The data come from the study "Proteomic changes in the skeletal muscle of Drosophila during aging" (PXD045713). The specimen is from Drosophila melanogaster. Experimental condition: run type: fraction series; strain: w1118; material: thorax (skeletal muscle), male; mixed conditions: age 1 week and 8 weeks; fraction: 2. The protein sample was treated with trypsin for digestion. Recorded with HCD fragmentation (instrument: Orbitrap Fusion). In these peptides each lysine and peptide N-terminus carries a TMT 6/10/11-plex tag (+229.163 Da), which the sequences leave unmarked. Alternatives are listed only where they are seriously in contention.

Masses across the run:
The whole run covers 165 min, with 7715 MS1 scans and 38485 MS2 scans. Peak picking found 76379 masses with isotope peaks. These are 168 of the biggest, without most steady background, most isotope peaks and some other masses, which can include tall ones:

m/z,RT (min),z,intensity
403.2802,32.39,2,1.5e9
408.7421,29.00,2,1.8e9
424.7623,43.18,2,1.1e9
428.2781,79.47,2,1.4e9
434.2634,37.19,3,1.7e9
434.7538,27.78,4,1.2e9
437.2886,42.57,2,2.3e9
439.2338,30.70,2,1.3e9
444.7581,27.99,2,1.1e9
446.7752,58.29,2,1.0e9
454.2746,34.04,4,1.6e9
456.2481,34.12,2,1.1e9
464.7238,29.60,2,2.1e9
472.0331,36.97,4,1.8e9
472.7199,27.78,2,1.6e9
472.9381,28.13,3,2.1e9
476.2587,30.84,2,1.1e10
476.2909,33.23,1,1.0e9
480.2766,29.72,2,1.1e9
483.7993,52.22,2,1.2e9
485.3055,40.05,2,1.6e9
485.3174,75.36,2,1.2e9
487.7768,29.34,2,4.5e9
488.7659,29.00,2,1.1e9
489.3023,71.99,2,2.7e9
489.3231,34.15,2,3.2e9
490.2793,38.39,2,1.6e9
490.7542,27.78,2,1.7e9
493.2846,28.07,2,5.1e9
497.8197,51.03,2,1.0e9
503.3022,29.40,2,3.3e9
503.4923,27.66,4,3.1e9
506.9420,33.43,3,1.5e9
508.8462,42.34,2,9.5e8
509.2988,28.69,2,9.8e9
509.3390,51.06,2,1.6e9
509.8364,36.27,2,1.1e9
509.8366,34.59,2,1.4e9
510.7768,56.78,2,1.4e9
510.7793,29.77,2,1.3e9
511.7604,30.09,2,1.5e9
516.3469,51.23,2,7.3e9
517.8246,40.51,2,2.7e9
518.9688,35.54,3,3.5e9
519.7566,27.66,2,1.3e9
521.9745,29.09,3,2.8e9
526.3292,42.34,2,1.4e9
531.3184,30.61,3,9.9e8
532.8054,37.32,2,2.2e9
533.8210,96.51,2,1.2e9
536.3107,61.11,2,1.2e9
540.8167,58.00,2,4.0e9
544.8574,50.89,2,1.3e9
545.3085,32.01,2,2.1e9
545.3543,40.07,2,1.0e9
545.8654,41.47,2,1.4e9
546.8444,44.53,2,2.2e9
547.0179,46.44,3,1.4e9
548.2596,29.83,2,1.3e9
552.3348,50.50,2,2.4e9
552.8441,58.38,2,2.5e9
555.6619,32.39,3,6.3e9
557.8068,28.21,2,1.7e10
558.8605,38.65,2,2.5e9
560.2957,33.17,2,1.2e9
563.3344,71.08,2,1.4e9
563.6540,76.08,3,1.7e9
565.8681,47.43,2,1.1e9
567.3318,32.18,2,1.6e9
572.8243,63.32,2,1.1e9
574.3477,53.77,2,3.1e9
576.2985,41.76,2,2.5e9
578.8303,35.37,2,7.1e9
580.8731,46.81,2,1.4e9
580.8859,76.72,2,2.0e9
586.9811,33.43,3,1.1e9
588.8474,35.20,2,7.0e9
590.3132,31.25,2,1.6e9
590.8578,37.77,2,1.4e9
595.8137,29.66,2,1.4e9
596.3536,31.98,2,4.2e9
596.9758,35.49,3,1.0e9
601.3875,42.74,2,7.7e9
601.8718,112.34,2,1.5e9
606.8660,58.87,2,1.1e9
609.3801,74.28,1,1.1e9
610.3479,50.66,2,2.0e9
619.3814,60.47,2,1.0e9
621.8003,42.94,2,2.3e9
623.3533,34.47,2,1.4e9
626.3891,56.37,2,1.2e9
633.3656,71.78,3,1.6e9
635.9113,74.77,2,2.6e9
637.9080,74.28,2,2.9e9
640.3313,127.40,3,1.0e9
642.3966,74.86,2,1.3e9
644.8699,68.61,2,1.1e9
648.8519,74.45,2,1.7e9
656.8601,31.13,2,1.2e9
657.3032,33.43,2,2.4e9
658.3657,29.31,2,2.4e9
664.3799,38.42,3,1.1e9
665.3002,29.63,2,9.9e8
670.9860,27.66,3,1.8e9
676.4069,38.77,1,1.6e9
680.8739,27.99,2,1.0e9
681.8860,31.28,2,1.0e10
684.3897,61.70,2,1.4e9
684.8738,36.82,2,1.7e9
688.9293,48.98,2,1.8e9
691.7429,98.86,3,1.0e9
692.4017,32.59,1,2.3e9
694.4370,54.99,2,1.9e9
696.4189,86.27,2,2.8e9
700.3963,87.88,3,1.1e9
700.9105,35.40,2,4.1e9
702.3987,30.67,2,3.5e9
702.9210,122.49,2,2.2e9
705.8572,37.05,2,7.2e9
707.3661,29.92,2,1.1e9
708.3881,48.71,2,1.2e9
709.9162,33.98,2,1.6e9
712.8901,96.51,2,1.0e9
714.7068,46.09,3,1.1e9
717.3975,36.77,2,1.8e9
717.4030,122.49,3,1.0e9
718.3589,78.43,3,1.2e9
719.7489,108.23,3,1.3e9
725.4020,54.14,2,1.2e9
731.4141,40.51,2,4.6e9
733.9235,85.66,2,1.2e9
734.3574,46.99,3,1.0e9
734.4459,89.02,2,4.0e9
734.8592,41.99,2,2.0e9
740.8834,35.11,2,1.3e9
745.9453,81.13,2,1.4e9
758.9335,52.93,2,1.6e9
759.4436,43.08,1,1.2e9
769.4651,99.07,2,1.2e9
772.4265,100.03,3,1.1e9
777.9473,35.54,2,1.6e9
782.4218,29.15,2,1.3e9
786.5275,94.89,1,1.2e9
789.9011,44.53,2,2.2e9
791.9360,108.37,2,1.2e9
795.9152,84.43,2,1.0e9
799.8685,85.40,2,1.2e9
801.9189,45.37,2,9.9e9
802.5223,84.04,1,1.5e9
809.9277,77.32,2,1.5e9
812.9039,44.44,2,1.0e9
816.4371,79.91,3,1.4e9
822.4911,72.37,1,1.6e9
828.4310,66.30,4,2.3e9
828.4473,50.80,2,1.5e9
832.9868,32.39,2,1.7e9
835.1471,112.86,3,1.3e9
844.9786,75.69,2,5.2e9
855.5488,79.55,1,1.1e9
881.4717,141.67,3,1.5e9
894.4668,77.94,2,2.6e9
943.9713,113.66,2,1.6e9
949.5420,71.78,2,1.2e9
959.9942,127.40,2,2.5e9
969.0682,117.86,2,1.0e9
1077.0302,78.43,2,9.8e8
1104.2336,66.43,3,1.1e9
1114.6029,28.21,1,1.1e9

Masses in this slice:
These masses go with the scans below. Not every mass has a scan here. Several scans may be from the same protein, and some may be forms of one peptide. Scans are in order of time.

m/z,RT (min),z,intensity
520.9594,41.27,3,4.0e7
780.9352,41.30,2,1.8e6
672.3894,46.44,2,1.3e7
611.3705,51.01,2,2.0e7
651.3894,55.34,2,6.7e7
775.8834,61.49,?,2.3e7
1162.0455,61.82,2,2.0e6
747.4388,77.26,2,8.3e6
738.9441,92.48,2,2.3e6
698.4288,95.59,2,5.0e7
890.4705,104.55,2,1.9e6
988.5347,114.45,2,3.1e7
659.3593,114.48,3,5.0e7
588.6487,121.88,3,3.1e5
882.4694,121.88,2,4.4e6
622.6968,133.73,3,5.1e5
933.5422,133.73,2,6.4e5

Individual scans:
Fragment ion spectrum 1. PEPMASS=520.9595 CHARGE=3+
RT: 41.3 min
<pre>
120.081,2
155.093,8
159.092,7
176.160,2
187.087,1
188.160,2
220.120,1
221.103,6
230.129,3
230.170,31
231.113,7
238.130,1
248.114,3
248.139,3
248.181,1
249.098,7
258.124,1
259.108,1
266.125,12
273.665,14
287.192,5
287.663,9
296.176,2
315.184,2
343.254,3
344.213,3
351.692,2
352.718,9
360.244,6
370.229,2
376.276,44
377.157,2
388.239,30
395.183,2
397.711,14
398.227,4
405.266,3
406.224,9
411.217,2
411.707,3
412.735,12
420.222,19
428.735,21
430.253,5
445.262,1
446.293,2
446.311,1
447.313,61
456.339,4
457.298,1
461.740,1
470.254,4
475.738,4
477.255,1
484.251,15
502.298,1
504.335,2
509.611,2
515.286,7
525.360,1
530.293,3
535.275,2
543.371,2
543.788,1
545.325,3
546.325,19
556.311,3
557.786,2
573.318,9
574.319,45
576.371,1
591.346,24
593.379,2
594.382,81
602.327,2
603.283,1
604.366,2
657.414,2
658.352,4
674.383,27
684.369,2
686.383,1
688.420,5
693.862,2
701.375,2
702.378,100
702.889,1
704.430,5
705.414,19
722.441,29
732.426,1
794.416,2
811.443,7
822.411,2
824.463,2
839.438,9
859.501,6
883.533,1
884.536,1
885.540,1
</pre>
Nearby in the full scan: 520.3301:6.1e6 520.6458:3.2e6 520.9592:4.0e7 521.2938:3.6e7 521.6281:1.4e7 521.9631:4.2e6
Best match: GTWQHQFAK
ID confidence: 99%
Interpreted peaks:
- Imm-F, 120.08
- Imm-W, 159.09
- intact tag, 230.17
- int QH-CO, 238.13
- int QH, 266.13
- b1, 287.19
- a2, 360.24
- b2-H2O, 370.23
- y1, 376.28
- b2, 388.24
- b5-H2O++, 411.22
- b5-NH3++, 411.71
- b5++, 420.22
- y5++, 430.25
- y2, 447.31
- b6-NH3++, 475.74
- b6++, 484.25
- precursor-NH3+++, 515.29
- a3, 546.33
- b3-H2O, 556.31
- b7++, 557.79
- b3, 574.32
- y3-H2O, 576.37
- y3, 594.38
- a4, 674.38
- b4-H2O, 684.37
- b4, 702.38
- y4-H2O, 704.43
- y4-NH3, 705.41
- y4, 722.44
- a5, 811.44
- b5-NH3, 822.41
- b5, 839.44
- y5, 859.50

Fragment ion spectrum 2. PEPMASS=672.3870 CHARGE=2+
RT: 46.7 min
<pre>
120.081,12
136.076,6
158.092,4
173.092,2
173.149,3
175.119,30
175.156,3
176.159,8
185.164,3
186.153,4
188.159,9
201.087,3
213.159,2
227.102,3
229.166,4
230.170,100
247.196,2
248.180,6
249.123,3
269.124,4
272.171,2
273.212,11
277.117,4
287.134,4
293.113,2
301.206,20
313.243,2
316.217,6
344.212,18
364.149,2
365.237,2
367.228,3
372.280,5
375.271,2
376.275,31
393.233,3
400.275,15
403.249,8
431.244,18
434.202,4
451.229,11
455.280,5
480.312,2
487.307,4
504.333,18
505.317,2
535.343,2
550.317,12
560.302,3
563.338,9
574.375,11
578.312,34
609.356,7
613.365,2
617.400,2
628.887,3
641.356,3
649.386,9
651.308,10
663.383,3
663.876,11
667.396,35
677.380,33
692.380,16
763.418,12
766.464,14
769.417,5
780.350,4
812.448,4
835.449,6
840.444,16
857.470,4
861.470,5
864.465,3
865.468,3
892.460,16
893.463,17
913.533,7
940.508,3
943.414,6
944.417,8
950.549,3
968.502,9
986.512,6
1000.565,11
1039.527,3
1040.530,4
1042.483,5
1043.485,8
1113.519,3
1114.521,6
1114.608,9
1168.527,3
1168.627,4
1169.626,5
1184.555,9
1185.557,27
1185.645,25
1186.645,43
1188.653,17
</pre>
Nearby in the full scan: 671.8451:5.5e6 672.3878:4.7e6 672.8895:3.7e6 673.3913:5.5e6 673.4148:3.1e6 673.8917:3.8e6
Best match: NSFVYQK
ID confidence: 99%
Interpreted peaks:
- Imm-F, 120.08
- Imm-Y, 136.08
- intact tag, 230.17
- a1, 316.22
- b1, 344.21
- y1, 376.28
- a2, 403.25
- b2, 431.24
- y2-NH3, 487.31
- y2, 504.33
- a3, 550.32
- b3-H2O, 560.30
- b3, 578.31
- y3-H2O, 649.39
- precursor-H2O++, 663.38
- precursor-NH3++, 663.88
- y3, 667.40
- b4, 677.38
- y4, 766.46
- a5, 812.45
- b5, 840.44
- y5, 913.53
- a6, 940.51
- b6, 968.50
- y6, 1000.57
Another precursor seems to contribute: AVYEAEFER [z=2] - y1 175.12, b2 400.28, y3 451.23, b3 563.34, y5 651.31, b4 692.38, b5 763.42, y6 780.35, b6 892.46, y7 943.41, b7 1039.53, y8 1042.48

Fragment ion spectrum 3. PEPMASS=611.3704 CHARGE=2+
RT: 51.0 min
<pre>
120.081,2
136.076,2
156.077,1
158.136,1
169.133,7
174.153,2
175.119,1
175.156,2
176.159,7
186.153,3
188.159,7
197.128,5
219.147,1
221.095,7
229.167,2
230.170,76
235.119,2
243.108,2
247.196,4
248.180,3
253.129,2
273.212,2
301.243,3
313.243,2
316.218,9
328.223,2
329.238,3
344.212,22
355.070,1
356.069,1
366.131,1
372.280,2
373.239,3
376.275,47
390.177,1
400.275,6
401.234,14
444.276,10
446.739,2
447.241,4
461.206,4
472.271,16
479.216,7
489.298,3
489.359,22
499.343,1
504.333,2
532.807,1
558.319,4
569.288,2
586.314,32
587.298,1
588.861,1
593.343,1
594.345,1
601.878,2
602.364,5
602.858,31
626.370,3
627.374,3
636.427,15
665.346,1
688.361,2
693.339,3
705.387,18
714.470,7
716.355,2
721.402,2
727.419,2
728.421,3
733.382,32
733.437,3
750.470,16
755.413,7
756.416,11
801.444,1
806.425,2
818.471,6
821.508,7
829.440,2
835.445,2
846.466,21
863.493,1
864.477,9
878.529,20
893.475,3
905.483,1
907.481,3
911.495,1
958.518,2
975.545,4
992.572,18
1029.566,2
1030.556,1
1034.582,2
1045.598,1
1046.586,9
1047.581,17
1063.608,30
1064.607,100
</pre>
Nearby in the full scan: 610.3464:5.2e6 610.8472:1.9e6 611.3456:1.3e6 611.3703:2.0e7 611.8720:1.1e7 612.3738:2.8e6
Best match: NGANFLK
ID confidence: 99%
Interpreted peaks:
- Imm-F, 120.08
- intact tag, 230.17
- int GAN, 243.11
- a1, 316.22
- b1, 344.21
- a2, 373.24
- y1, 376.28
- int GANF, 390.18
- b2, 401.23
- a3, 444.28
- b3, 472.27
- y2, 489.36
- a4, 558.32
- b4-NH3, 569.29
- b4, 586.31
- precursor-H2O++, 602.36
- precursor-NH3++, 602.86
- y3, 636.43
- a5, 705.39
- b5-NH3, 716.36
- b5, 733.38
- y4-NH3, 733.44
- y4, 750.47
- a6, 818.47
- y5, 821.51
- b6-NH3, 829.44
- b6, 846.47
- y6, 878.53

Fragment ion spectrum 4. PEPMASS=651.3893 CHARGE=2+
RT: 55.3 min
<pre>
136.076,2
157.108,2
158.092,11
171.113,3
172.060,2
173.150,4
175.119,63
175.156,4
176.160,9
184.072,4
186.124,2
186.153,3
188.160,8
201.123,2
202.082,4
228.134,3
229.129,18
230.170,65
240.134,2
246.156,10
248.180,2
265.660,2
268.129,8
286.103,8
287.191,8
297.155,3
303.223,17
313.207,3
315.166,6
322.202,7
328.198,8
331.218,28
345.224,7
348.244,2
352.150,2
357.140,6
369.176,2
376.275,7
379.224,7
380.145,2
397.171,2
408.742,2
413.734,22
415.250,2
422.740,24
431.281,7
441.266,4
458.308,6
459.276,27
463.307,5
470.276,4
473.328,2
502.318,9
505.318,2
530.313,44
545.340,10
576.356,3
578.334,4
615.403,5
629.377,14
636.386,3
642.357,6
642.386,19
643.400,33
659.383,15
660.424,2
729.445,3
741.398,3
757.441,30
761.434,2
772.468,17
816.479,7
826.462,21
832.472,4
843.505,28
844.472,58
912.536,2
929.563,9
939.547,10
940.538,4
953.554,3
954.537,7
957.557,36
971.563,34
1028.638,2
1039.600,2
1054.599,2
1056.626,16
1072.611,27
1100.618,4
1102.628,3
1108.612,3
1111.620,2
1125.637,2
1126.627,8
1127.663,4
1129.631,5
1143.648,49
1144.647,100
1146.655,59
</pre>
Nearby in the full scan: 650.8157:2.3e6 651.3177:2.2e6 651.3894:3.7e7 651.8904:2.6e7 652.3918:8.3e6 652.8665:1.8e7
Best match: TQALNSLVAR
ID confidence: 99%
Interpreted peaks:
- y1-H2O, 157.11
- y1-NH3, 158.09
- int VA, 171.11
- y1, 175.12
- int NS-H2O, 184.07
- int SL, 201.12
- int NS, 202.08
- int LN, 228.13
- y2-NH3, 229.13
- intact tag, 230.17
- y2, 246.16
- int LNS-H2O, 297.16
- a1, 303.22
- int LNS, 315.17
- y3-NH3, 328.20
- b1, 331.22
- y3, 345.22
- a2, 431.28
- b2-H2O, 441.27
- y4, 458.31
- b2, 459.28
- a3, 502.32
- b3, 530.31
- y5, 545.34
- a4, 615.40
- y6-NH3, 642.36
- precursor-H2O++, 642.39
- b4, 643.40
- y6, 659.38
- a5, 729.45
- b5, 757.44
- y7, 772.47
- a6, 816.48
- b6-H2O, 826.46
- y8, 843.51
- b6, 844.47
- a7, 929.56
- b7-H2O, 939.55
- b7-NH3, 940.54
- y9-H2O, 953.55
- y9-NH3, 954.54
- b7, 957.56
- y9, 971.56
- b8-NH3, 1039.60
- b8, 1056.63
- b9, 1127.66

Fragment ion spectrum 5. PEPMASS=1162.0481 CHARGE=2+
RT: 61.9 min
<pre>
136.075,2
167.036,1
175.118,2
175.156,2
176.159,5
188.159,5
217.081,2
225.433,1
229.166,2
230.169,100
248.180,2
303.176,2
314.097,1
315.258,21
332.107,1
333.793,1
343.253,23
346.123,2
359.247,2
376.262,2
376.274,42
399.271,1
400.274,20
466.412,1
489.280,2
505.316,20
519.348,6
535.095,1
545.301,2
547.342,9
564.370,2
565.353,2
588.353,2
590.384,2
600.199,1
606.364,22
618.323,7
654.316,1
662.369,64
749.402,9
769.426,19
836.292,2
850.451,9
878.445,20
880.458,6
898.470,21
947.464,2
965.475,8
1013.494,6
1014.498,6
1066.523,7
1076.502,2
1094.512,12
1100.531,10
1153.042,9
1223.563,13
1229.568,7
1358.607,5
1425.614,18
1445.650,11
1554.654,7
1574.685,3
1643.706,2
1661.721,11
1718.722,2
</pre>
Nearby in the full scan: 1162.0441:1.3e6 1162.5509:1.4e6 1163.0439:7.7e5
Best match: LGFDSESEESDEYTEK
ID confidence: 99%
Interpreted peaks:
- Imm-Y, 136.08
- int SE, 217.08
- intact tag, 230.17
- int DSE-H2O, 314.10
- a1, 315.26
- int DSE, 332.11
- b1, 343.25
- int ESE, 346.12
- y1-NH3, 359.25
- y1, 376.27
- b2, 400.27
- y2, 505.32
- a3, 519.35
- b3, 547.34
- y3-H2O, 588.35
- y3, 606.36
- b4, 662.37
- b5, 749.40
- y4, 769.43
- a6, 850.45
- b6, 878.45
- y5-H2O, 880.46
- y5, 898.47
- b7-H2O, 947.46
- b7, 965.48
- y6, 1013.49
- y6 isotope, 1014.50
- a8, 1066.52
- b8-H2O, 1076.50
- b8, 1094.51
- y7, 1100.53
- precursor-H2O++, 1153.04
- b9, 1223.56
- y8, 1229.57
- y9, 1358.61
- b11, 1425.61
- y10, 1445.65
- b12, 1554.65
- y11, 1574.69
- y12-H2O, 1643.71
- y12, 1661.72

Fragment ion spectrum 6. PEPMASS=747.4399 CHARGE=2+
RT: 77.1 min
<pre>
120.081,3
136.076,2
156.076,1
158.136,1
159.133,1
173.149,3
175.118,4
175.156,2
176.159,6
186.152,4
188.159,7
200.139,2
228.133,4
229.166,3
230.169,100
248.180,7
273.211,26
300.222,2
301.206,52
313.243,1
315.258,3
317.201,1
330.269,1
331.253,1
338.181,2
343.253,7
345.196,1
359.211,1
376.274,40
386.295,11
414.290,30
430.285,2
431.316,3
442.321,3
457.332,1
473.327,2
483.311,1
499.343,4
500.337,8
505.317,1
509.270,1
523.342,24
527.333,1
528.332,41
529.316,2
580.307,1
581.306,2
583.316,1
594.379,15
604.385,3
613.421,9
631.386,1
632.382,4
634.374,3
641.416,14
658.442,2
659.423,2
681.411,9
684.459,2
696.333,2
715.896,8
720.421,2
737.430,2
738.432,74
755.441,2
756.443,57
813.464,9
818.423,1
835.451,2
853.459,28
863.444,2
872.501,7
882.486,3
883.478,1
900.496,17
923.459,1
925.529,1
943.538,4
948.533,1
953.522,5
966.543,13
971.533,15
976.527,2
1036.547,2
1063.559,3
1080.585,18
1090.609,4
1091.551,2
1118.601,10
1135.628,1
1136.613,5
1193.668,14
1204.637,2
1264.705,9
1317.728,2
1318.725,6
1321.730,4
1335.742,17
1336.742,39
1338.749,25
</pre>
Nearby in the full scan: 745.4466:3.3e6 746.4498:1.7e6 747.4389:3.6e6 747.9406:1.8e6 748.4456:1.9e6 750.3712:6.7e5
Best match: ALNLDGSAFK
ID confidence: 99%
Interpreted peaks:
- Imm-F, 120.08
- int LN-CO, 200.14
- int LN, 228.13
- intact tag, 230.17
- a1, 273.21
- b1, 301.21
- y1, 376.27
- a2, 386.30
- b2, 414.29
- a3, 500.34
- y2, 523.34
- b3, 528.33
- y3, 594.38
- a4, 613.42
- b4, 641.42
- y4, 681.41
- y5-H2O, 720.42
- y5, 738.43
- b5, 756.44
- b6, 813.46
- y6-H2O, 835.45
- y6, 853.46
- a7, 872.50
- b7-H2O, 882.49
- b7, 900.50
- a8, 943.54
- y7-H2O, 948.53
- b8-H2O, 953.52
- y7, 966.54
- b8, 971.53
- y8-NH3, 1063.56
- y8, 1080.59
- a9, 1090.61
- b9, 1118.60
- y9, 1193.67

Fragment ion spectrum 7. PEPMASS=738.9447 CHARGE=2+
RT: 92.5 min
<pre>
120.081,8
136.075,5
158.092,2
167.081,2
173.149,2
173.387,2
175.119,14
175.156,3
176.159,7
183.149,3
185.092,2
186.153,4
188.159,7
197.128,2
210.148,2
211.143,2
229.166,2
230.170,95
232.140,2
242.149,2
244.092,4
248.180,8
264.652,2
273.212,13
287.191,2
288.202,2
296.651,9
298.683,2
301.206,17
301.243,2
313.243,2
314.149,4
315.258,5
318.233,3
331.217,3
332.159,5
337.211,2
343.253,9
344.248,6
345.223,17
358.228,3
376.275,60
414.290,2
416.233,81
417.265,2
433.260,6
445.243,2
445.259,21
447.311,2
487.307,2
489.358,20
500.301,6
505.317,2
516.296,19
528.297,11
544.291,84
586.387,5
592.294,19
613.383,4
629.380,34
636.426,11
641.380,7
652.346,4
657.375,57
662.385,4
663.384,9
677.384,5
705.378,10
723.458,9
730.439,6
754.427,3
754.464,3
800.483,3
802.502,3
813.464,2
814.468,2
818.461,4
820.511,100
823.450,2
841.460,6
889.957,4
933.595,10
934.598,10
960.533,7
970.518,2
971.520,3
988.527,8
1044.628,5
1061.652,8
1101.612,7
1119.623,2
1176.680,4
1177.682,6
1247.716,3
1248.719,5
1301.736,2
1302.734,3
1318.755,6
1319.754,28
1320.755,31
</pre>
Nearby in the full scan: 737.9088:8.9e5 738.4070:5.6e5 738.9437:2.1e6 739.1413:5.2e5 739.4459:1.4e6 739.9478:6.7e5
Best match: ADQLPSFLK
ID confidence: 99%
Interpreted peaks:
- Imm-F, 120.08
- int PS-H2O, 167.08
- int LP-CO, 183.15
- int PS, 185.09
- int LP, 211.14
- intact tag, 230.17
- int QL, 242.15
- int DQ, 244.09
- a1, 273.21
- b1, 301.21
- int PSF-H2O, 314.15
- int PSF, 332.16
- y1, 376.28
- b2, 416.23
- int LPSF, 445.24
- y2, 489.36
- a3, 516.30
- b3, 544.29
- a4, 629.38
- y3, 636.43
- b4, 657.38
- y4, 723.46
- b5, 754.43
- y5-H2O, 802.50
- a6, 813.46
- y5, 820.51
- b6-H2O, 823.45
- b6, 841.46
- y6, 933.60
- y6 isotope, 934.60
- a7, 960.53
- b7-H2O, 970.52
- b7, 988.53
- y7-NH3, 1044.63
- y7, 1061.65
- b8, 1101.61
- y8, 1176.68

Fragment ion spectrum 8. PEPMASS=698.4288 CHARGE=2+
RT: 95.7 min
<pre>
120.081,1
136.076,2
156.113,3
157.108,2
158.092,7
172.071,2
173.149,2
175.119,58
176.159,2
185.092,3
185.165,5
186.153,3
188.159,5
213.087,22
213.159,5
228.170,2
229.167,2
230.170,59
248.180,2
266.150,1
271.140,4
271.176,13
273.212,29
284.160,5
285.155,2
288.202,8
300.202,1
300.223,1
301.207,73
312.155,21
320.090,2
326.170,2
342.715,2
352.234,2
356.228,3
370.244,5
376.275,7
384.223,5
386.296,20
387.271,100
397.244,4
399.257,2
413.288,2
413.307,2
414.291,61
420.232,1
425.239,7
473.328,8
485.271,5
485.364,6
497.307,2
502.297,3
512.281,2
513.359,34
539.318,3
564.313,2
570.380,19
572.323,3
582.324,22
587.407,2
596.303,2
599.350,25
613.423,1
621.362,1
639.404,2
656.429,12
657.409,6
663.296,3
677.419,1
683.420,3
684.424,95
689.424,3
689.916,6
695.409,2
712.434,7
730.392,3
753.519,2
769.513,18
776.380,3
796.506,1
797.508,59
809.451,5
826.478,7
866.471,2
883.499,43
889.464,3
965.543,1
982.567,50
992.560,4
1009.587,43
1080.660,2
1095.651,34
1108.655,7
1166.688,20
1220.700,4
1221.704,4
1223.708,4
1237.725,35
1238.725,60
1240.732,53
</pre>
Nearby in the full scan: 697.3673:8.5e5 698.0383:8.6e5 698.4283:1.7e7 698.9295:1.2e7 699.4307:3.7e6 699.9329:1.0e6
Best match: AIVGNIPDVLR
ID confidence: 99%
Interpreted peaks:
- y1-H2O, 157.11
- y1-NH3, 158.09
- int GN, 172.07
- y1, 175.12
- int PD-CO, 185.09
- int IV-CO, 185.17
- int PD, 213.09
- int IV, 213.16
- intact tag, 230.17
- int VGN, 271.14
- y2-NH3, 271.18
- a1, 273.21
- int GNI, 285.16
- y2, 288.20
- b1, 301.21
- int PDV, 312.16
- int IPD, 326.17
- y3-NH3, 370.24
- int IVGN, 384.22
- a2, 386.30
- y3, 387.27
- b2, 414.29
- int IPDV, 425.24
- y4-NH3, 485.27
- a3, 485.36
- y4, 502.30
- b3, 513.36
- y10-H2O++, 539.32
- b4, 570.38
- y5-NH3, 582.32
- y5, 599.35
- a5, 656.43
- b5, 684.42
- precursor-H2O++, 689.42
- precursor-NH3++, 689.92
- y6-NH3, 695.41
- y6, 712.43
- a6, 769.51
- b6, 797.51
- y7-NH3, 809.45
- y7, 826.48
- y8-NH3, 866.47
- y8, 883.50
- y9-NH3, 965.54
- y9, 982.57
- b8-NH3, 992.56
- b8, 1009.59
- a9, 1080.66
- y10, 1095.65
- b9, 1108.66

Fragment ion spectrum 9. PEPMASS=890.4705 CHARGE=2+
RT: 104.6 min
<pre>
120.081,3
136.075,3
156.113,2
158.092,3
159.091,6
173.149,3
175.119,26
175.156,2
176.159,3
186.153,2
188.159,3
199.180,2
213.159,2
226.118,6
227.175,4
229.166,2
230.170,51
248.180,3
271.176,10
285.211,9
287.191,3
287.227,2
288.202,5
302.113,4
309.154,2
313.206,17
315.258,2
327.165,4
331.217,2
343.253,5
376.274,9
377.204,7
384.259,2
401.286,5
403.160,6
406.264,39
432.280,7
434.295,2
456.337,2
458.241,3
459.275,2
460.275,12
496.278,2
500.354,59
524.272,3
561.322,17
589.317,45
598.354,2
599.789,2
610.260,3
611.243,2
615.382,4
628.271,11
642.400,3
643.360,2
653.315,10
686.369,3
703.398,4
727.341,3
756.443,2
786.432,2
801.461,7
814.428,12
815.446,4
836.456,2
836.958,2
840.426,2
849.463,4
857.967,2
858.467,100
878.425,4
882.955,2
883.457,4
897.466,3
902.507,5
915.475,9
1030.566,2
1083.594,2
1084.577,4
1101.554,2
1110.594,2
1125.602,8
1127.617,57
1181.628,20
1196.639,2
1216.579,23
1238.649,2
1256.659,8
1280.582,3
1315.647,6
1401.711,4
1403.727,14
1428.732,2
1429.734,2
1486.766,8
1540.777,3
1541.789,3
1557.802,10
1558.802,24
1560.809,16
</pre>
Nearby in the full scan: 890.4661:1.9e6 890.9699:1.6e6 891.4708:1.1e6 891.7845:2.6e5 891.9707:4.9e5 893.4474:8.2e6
Best match: M(+15.99)FEPQTWDVIIR
ID confidence: 99%
Interpreted peaks:
- Imm-F, 120.08
- y1-NH3, 158.09
- Imm-W, 159.09
- y1, 175.12
- intact tag, 230.17
- y2-NH3, 271.18
- y2, 288.20
- int PQT-H2O, 309.15
- int PQT, 327.17
- b1, 377.20
- y3-NH3, 384.26
- y3, 401.29
- int TWD, 403.16
- b2-CH4SO, 460.28
- a2, 496.28
- y4, 500.35
- b2, 524.27
- b3-CH4SO, 589.32
- y5-NH3, 598.35
- y5, 615.38
- int PQTWD, 628.27
- b3, 653.32
- b4-CH4SO, 686.37
- int PQTWDV, 727.34
- y6, 801.46
- b5-CH4SO, 814.43
- precursor-CH4SO++, 858.47
- b5, 878.43
- y7, 902.51
- b6-CH4SO, 915.48
- y8, 1030.57
- b7-CH4SO, 1101.55
- y9-NH3, 1110.59
- y9, 1127.62
- b8-CH4SO, 1216.58
- y10-H2O, 1238.65
- y10, 1256.66
- b8, 1280.58
- b9-CH4SO, 1315.65
- y11, 1403.73
- b10-CH4SO, 1428.73
- b10-CH4SO isotope, 1429.73

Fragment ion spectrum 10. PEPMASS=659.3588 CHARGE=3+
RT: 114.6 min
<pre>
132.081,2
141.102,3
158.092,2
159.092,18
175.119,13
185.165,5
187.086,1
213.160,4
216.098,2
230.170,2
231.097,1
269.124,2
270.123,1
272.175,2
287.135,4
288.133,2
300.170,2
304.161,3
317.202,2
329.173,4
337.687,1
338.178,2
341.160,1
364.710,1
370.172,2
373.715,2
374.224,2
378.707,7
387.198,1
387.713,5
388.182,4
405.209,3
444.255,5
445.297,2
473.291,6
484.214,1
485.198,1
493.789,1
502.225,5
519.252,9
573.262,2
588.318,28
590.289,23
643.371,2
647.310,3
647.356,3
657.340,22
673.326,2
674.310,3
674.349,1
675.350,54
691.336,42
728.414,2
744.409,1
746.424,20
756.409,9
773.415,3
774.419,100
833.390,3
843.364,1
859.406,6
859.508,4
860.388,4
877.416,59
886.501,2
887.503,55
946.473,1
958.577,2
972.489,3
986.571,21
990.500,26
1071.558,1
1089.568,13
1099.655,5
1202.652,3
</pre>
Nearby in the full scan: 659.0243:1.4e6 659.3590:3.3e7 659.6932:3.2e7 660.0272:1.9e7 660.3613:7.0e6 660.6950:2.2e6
Best match: SGVDSVIVLWTANTER
ID confidence: 99%
Interpreted peaks:
- y1-NH3, 158.09
- Imm-W, 159.09
- y1, 175.12
- int VI-CO, 185.17
- int VI, 213.16
- int NT, 216.10
- intact tag, 230.17
- int TE, 231.10
- int WT-H2O, 270.12
- int LW-CO, 272.18
- y2-NH3, 287.14
- int WT, 288.13
- int LW, 300.17
- y2, 304.16
- b1, 317.20
- b2, 374.22
- y3-H2O, 387.20
- y3-NH3, 388.18
- y3, 405.21
- a3, 445.30
- b3, 473.29
- y4-NH3, 502.23
- y4, 519.25
- y5-NH3, 573.26
- b4, 588.32
- y5, 590.29
- a5, 647.36
- b5-H2O, 657.34
- y6-H2O, 673.33
- y6-NH3, 674.31
- b5, 675.35
- y6, 691.34
- a6, 746.42
- b6-H2O, 756.41
- b6, 774.42
- y7-H2O, 859.41
- a7, 859.51
- y7-NH3, 860.39
- y7, 877.42
- b7, 887.50
- a8, 958.58
- y8-H2O, 972.49
- b8, 986.57
- y8, 990.50
- y9-H2O, 1071.56
- y9, 1089.57
- b9, 1099.66
- y10, 1202.65

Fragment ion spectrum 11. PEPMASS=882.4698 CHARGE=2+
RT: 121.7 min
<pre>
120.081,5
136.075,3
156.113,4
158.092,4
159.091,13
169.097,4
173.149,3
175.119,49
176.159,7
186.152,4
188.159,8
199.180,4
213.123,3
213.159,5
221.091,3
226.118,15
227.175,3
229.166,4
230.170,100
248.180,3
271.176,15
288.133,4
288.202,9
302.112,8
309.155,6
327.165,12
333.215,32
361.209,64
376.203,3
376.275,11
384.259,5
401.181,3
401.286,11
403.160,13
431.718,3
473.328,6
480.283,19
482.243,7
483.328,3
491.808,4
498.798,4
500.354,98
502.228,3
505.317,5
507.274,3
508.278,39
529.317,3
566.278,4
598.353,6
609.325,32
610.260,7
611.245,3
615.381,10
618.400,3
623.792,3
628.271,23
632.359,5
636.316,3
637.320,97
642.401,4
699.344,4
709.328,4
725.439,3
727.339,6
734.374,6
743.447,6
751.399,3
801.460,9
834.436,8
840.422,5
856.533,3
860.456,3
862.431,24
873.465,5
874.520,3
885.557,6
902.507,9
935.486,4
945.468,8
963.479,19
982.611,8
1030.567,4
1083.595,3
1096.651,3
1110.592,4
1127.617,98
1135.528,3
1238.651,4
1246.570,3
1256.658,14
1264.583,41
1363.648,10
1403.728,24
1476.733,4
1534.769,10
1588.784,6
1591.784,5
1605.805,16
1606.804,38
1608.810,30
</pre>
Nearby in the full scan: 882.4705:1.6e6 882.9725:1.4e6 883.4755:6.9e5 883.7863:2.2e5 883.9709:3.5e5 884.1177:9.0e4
Compared with scan 9, this peptide measures about 16.00 Da lighter. Recurring here: scan 9's y4, y5, y6, y7, y8, y9, y10 and y11. Shifted by that mass: that scan's b1 to 361.21, b2 to 508.28, b3 to 637.32, b5 to 862.43, b8 to 1264.58.
Best match: MFEPQTWDVIIR
ID confidence: 99%
Interpreted peaks:
- Imm-F, 120.08
- y1-NH3, 158.09
- Imm-W, 159.09
- y1, 175.12
- int II-CO, 199.18
- int VI, 213.16
- int PQ, 226.12
- int II, 227.18
- intact tag, 230.17
- y2-NH3, 271.18
- int TW, 288.13
- y2, 288.20
- int WD, 302.11
- int PQT-H2O, 309.16
- int PQT, 327.17
- a1, 333.22
- b1, 361.21
- y3-NH3, 384.26
- int WDV, 401.18
- y3, 401.29
- int TWD, 403.16
- a2, 480.28
- y4-NH3, 483.33
- y4, 500.35
- int FEPQ, 502.23
- y8-NH3++, 507.27
- b2, 508.28
- y5-NH3, 598.35
- a3, 609.33
- y5, 615.38
- int PQTWD, 628.27
- b3, 637.32
- int PQTWDV, 727.34
- b4, 734.37
- y6, 801.46
- a5, 834.44
- b5, 862.43
- precursor-H2O++, 873.47
- y7, 902.51
- a6, 935.49
- b6-H2O, 945.47
- b6, 963.48
- y8, 1030.57
- y9-NH3, 1110.59
- y9, 1127.62
- y10-H2O, 1238.65
- b8-H2O, 1246.57
- y10, 1256.66
- b8, 1264.58
- b9, 1363.65
- y11, 1403.73
- b10, 1476.73

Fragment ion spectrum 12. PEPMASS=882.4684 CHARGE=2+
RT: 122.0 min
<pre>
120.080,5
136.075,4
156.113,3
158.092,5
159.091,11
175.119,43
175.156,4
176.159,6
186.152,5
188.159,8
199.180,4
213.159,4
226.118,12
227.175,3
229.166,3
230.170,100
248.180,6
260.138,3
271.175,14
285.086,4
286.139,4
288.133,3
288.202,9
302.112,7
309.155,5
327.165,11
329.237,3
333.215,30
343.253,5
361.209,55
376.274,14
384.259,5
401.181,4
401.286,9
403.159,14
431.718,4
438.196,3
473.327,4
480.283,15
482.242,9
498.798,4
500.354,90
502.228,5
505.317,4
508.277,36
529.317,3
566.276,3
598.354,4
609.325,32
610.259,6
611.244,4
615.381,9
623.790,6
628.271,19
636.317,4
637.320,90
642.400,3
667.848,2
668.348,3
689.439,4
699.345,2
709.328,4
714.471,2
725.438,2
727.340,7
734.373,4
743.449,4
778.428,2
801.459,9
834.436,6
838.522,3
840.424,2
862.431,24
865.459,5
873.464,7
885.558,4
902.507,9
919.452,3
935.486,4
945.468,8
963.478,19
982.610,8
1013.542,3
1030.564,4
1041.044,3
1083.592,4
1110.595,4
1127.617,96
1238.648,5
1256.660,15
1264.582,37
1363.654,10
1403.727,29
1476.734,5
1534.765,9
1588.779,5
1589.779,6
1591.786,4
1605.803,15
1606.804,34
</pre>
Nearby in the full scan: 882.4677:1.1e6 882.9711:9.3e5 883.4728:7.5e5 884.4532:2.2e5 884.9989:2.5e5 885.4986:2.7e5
Same precursor as scan 11 and at about the same time. Shared peaks include scan 11's y4, y5, y6, y7, y8, y9, y10 and y11.
Best match: MFEPQTWDVIIR
ID confidence: 99%
Interpreted peaks:
- Imm-F, 120.08
- y1-NH3, 158.09
- Imm-W, 159.09
- y1, 175.12
- int II-CO, 199.18
- int VI, 213.16
- int PQ, 226.12
- int II, 227.18
- intact tag, 230.17
- int TW-CO, 260.14
- y2-NH3, 271.18
- int TW, 288.13
- y2, 288.20
- int WD, 302.11
- int PQT-H2O, 309.16
- int PQT, 327.17
- a1, 333.22
- b1, 361.21
- y3-NH3, 384.26
- int WDV, 401.18
- y3, 401.29
- int TWD, 403.16
- a2, 480.28
- y4, 500.35
- int FEPQ, 502.23
- b2, 508.28
- y5-NH3, 598.35
- a3, 609.33
- y5, 615.38
- int PQTWD, 628.27
- b3, 637.32
- int PQTWDV, 727.34
- b4, 734.37
- y6, 801.46
- a5, 834.44
- b5, 862.43
- precursor-H2O++, 873.46
- y7, 902.51
- a6, 935.49
- b6-H2O, 945.47
- b6, 963.48
- y8-NH3, 1013.54
- y8, 1030.56
- y9-NH3, 1110.60
- y9, 1127.62
- y10-H2O, 1238.65
- y10, 1256.66
- b8, 1264.58
- b9, 1363.65
- y11, 1403.73
- b10, 1476.73

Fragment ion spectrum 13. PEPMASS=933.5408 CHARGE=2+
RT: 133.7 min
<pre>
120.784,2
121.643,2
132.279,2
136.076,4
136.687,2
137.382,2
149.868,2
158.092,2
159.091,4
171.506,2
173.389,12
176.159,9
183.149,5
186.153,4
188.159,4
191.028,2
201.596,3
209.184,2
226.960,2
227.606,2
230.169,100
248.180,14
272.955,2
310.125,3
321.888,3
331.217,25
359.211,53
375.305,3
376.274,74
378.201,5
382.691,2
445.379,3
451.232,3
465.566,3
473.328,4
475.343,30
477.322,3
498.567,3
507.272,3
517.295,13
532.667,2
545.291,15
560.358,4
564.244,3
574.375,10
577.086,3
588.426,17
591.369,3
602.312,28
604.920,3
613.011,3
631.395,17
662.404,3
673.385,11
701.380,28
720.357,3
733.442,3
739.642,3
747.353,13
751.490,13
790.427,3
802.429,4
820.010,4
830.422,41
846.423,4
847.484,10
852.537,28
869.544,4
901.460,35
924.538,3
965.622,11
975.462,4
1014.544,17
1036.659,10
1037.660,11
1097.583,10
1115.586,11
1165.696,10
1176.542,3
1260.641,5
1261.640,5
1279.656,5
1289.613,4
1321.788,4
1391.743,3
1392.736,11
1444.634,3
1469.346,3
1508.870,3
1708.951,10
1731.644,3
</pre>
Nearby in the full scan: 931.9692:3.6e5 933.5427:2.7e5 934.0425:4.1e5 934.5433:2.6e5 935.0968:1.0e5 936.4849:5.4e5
Best match: EWGVEAITYLVK
ID confidence: 99%
Interpreted peaks:
- Imm-Y, 136.08
- Imm-W, 159.09
- intact tag, 230.17
- a1, 331.22
- b1, 359.21
- y1, 376.27
- int ITY, 378.20
- y2, 475.34
- a2, 517.30
- b2, 545.29
- y3, 588.43
- b3, 602.31
- a4, 673.39
- b4, 701.38
- y4, 751.49
- a5, 802.43
- b5, 830.42
- y5, 852.54
- b6, 901.46
- precursor-H2O++, 924.54
- y6, 965.62
- b7, 1014.54
- y7, 1036.66
- y7 isotope, 1037.66
- b8-H2O, 1097.58
- b8, 1115.59
- y8, 1165.70
- b9-H2O, 1260.64
- b9-H2O isotope, 1261.64
- y10, 1321.79
- b10, 1391.74

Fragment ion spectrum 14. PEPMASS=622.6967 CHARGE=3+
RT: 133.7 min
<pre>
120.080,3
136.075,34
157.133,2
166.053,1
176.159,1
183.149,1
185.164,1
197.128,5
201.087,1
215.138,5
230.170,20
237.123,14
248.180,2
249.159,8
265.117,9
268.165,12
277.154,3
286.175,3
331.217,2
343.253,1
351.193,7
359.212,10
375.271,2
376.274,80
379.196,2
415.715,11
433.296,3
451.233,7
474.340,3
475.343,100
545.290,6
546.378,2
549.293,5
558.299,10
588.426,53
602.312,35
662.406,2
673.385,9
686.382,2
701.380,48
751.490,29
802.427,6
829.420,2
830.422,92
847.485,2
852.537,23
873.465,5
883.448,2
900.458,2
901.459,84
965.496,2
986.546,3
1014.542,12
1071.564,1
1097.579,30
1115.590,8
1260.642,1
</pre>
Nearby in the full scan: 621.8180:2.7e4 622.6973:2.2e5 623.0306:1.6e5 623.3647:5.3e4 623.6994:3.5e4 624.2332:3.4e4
Same neutral mass as scan 13, at another charge and at about the same time. Recurring here: scan 13's b6, b7, b8, y1, y2, y3, y4 and y5.
Best match: EWGVEAITYLVK
ID confidence: 99%
Interpreted peaks:
- Imm-Y, 136.08
- int IT-H2O, 197.13
- int EA, 201.09
- int IT, 215.14
- intact tag, 230.17
- int TY-CO, 237.12
- int YL-CO, 249.16
- int TY, 265.12
- int AIT-H2O, 268.17
- int YL, 277.15
- int AIT, 286.18
- a1, 331.22
- b1, 359.21
- y1, 376.27
- y2, 475.34
- b2, 545.29
- y3, 588.43
- b3, 602.31
- a4, 673.39
- b4, 701.38
- y4, 751.49
- a5, 802.43
- b5, 830.42
- y5, 852.54
- a6, 873.47
- b6-H2O, 883.45
- b6, 901.46
- a7, 986.55
- b7, 1014.54
- b8-H2O, 1097.58
- b8, 1115.59
- b9-H2O, 1260.64

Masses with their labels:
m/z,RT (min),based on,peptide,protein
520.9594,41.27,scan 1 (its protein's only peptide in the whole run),GTWQHQFAK,Spn42Da (rests on one peptide)
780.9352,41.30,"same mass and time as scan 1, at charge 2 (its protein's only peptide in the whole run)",GTWQHQFAK,Spn42Da (rests on one peptide)
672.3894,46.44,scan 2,NSFVYQK,Gp150
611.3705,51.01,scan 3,NGANFLK,AT18312p (C1C588)
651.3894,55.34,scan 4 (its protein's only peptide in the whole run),TQALNSLVAR,Mccc1 (rests on one peptide)
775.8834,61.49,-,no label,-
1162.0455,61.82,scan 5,LGFDSESEESDEYTEK,Gp150
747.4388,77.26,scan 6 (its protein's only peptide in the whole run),ALNLDGSAFK,CG4456 (rests on one peptide)
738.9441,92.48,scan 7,ADQLPSFLK,AT18312p (C1C588)
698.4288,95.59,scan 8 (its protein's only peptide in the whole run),AIVGNIPDVLR,CtBP (rests on one peptide)
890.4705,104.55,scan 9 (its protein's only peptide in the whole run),M(+15.99)FEPQTWDVIIR,pot (rests on one peptide)
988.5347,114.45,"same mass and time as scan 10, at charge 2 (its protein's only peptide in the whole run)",SGVDSVIVLWTANTER,Inos (rests on one peptide)
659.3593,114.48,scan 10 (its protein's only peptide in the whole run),SGVDSVIVLWTANTER,Inos (rests on one peptide)
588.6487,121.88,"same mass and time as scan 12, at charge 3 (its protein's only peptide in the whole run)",MFEPQTWDVIIR,pot (rests on one peptide)
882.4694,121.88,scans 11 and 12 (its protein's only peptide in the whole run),MFEPQTWDVIIR,pot (rests on one peptide)
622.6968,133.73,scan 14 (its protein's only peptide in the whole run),EWGVEAITYLVK,mon2 (rests on one peptide)
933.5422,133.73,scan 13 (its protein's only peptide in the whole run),EWGVEAITYLVK,mon2 (rests on one peptide)

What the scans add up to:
- Scans 2 and 5: 2 peptides of Gp150, isoform D (Gp150, Q8MLT4). These scans cover residues 969-984 and 1037-1043 of its 1076 residues.
- Scans 3 and 7: 2 peptides of AT18312p (CG10407-RA, C1C588). These scans cover residues 56-64 and 201-207 of its 284 residues.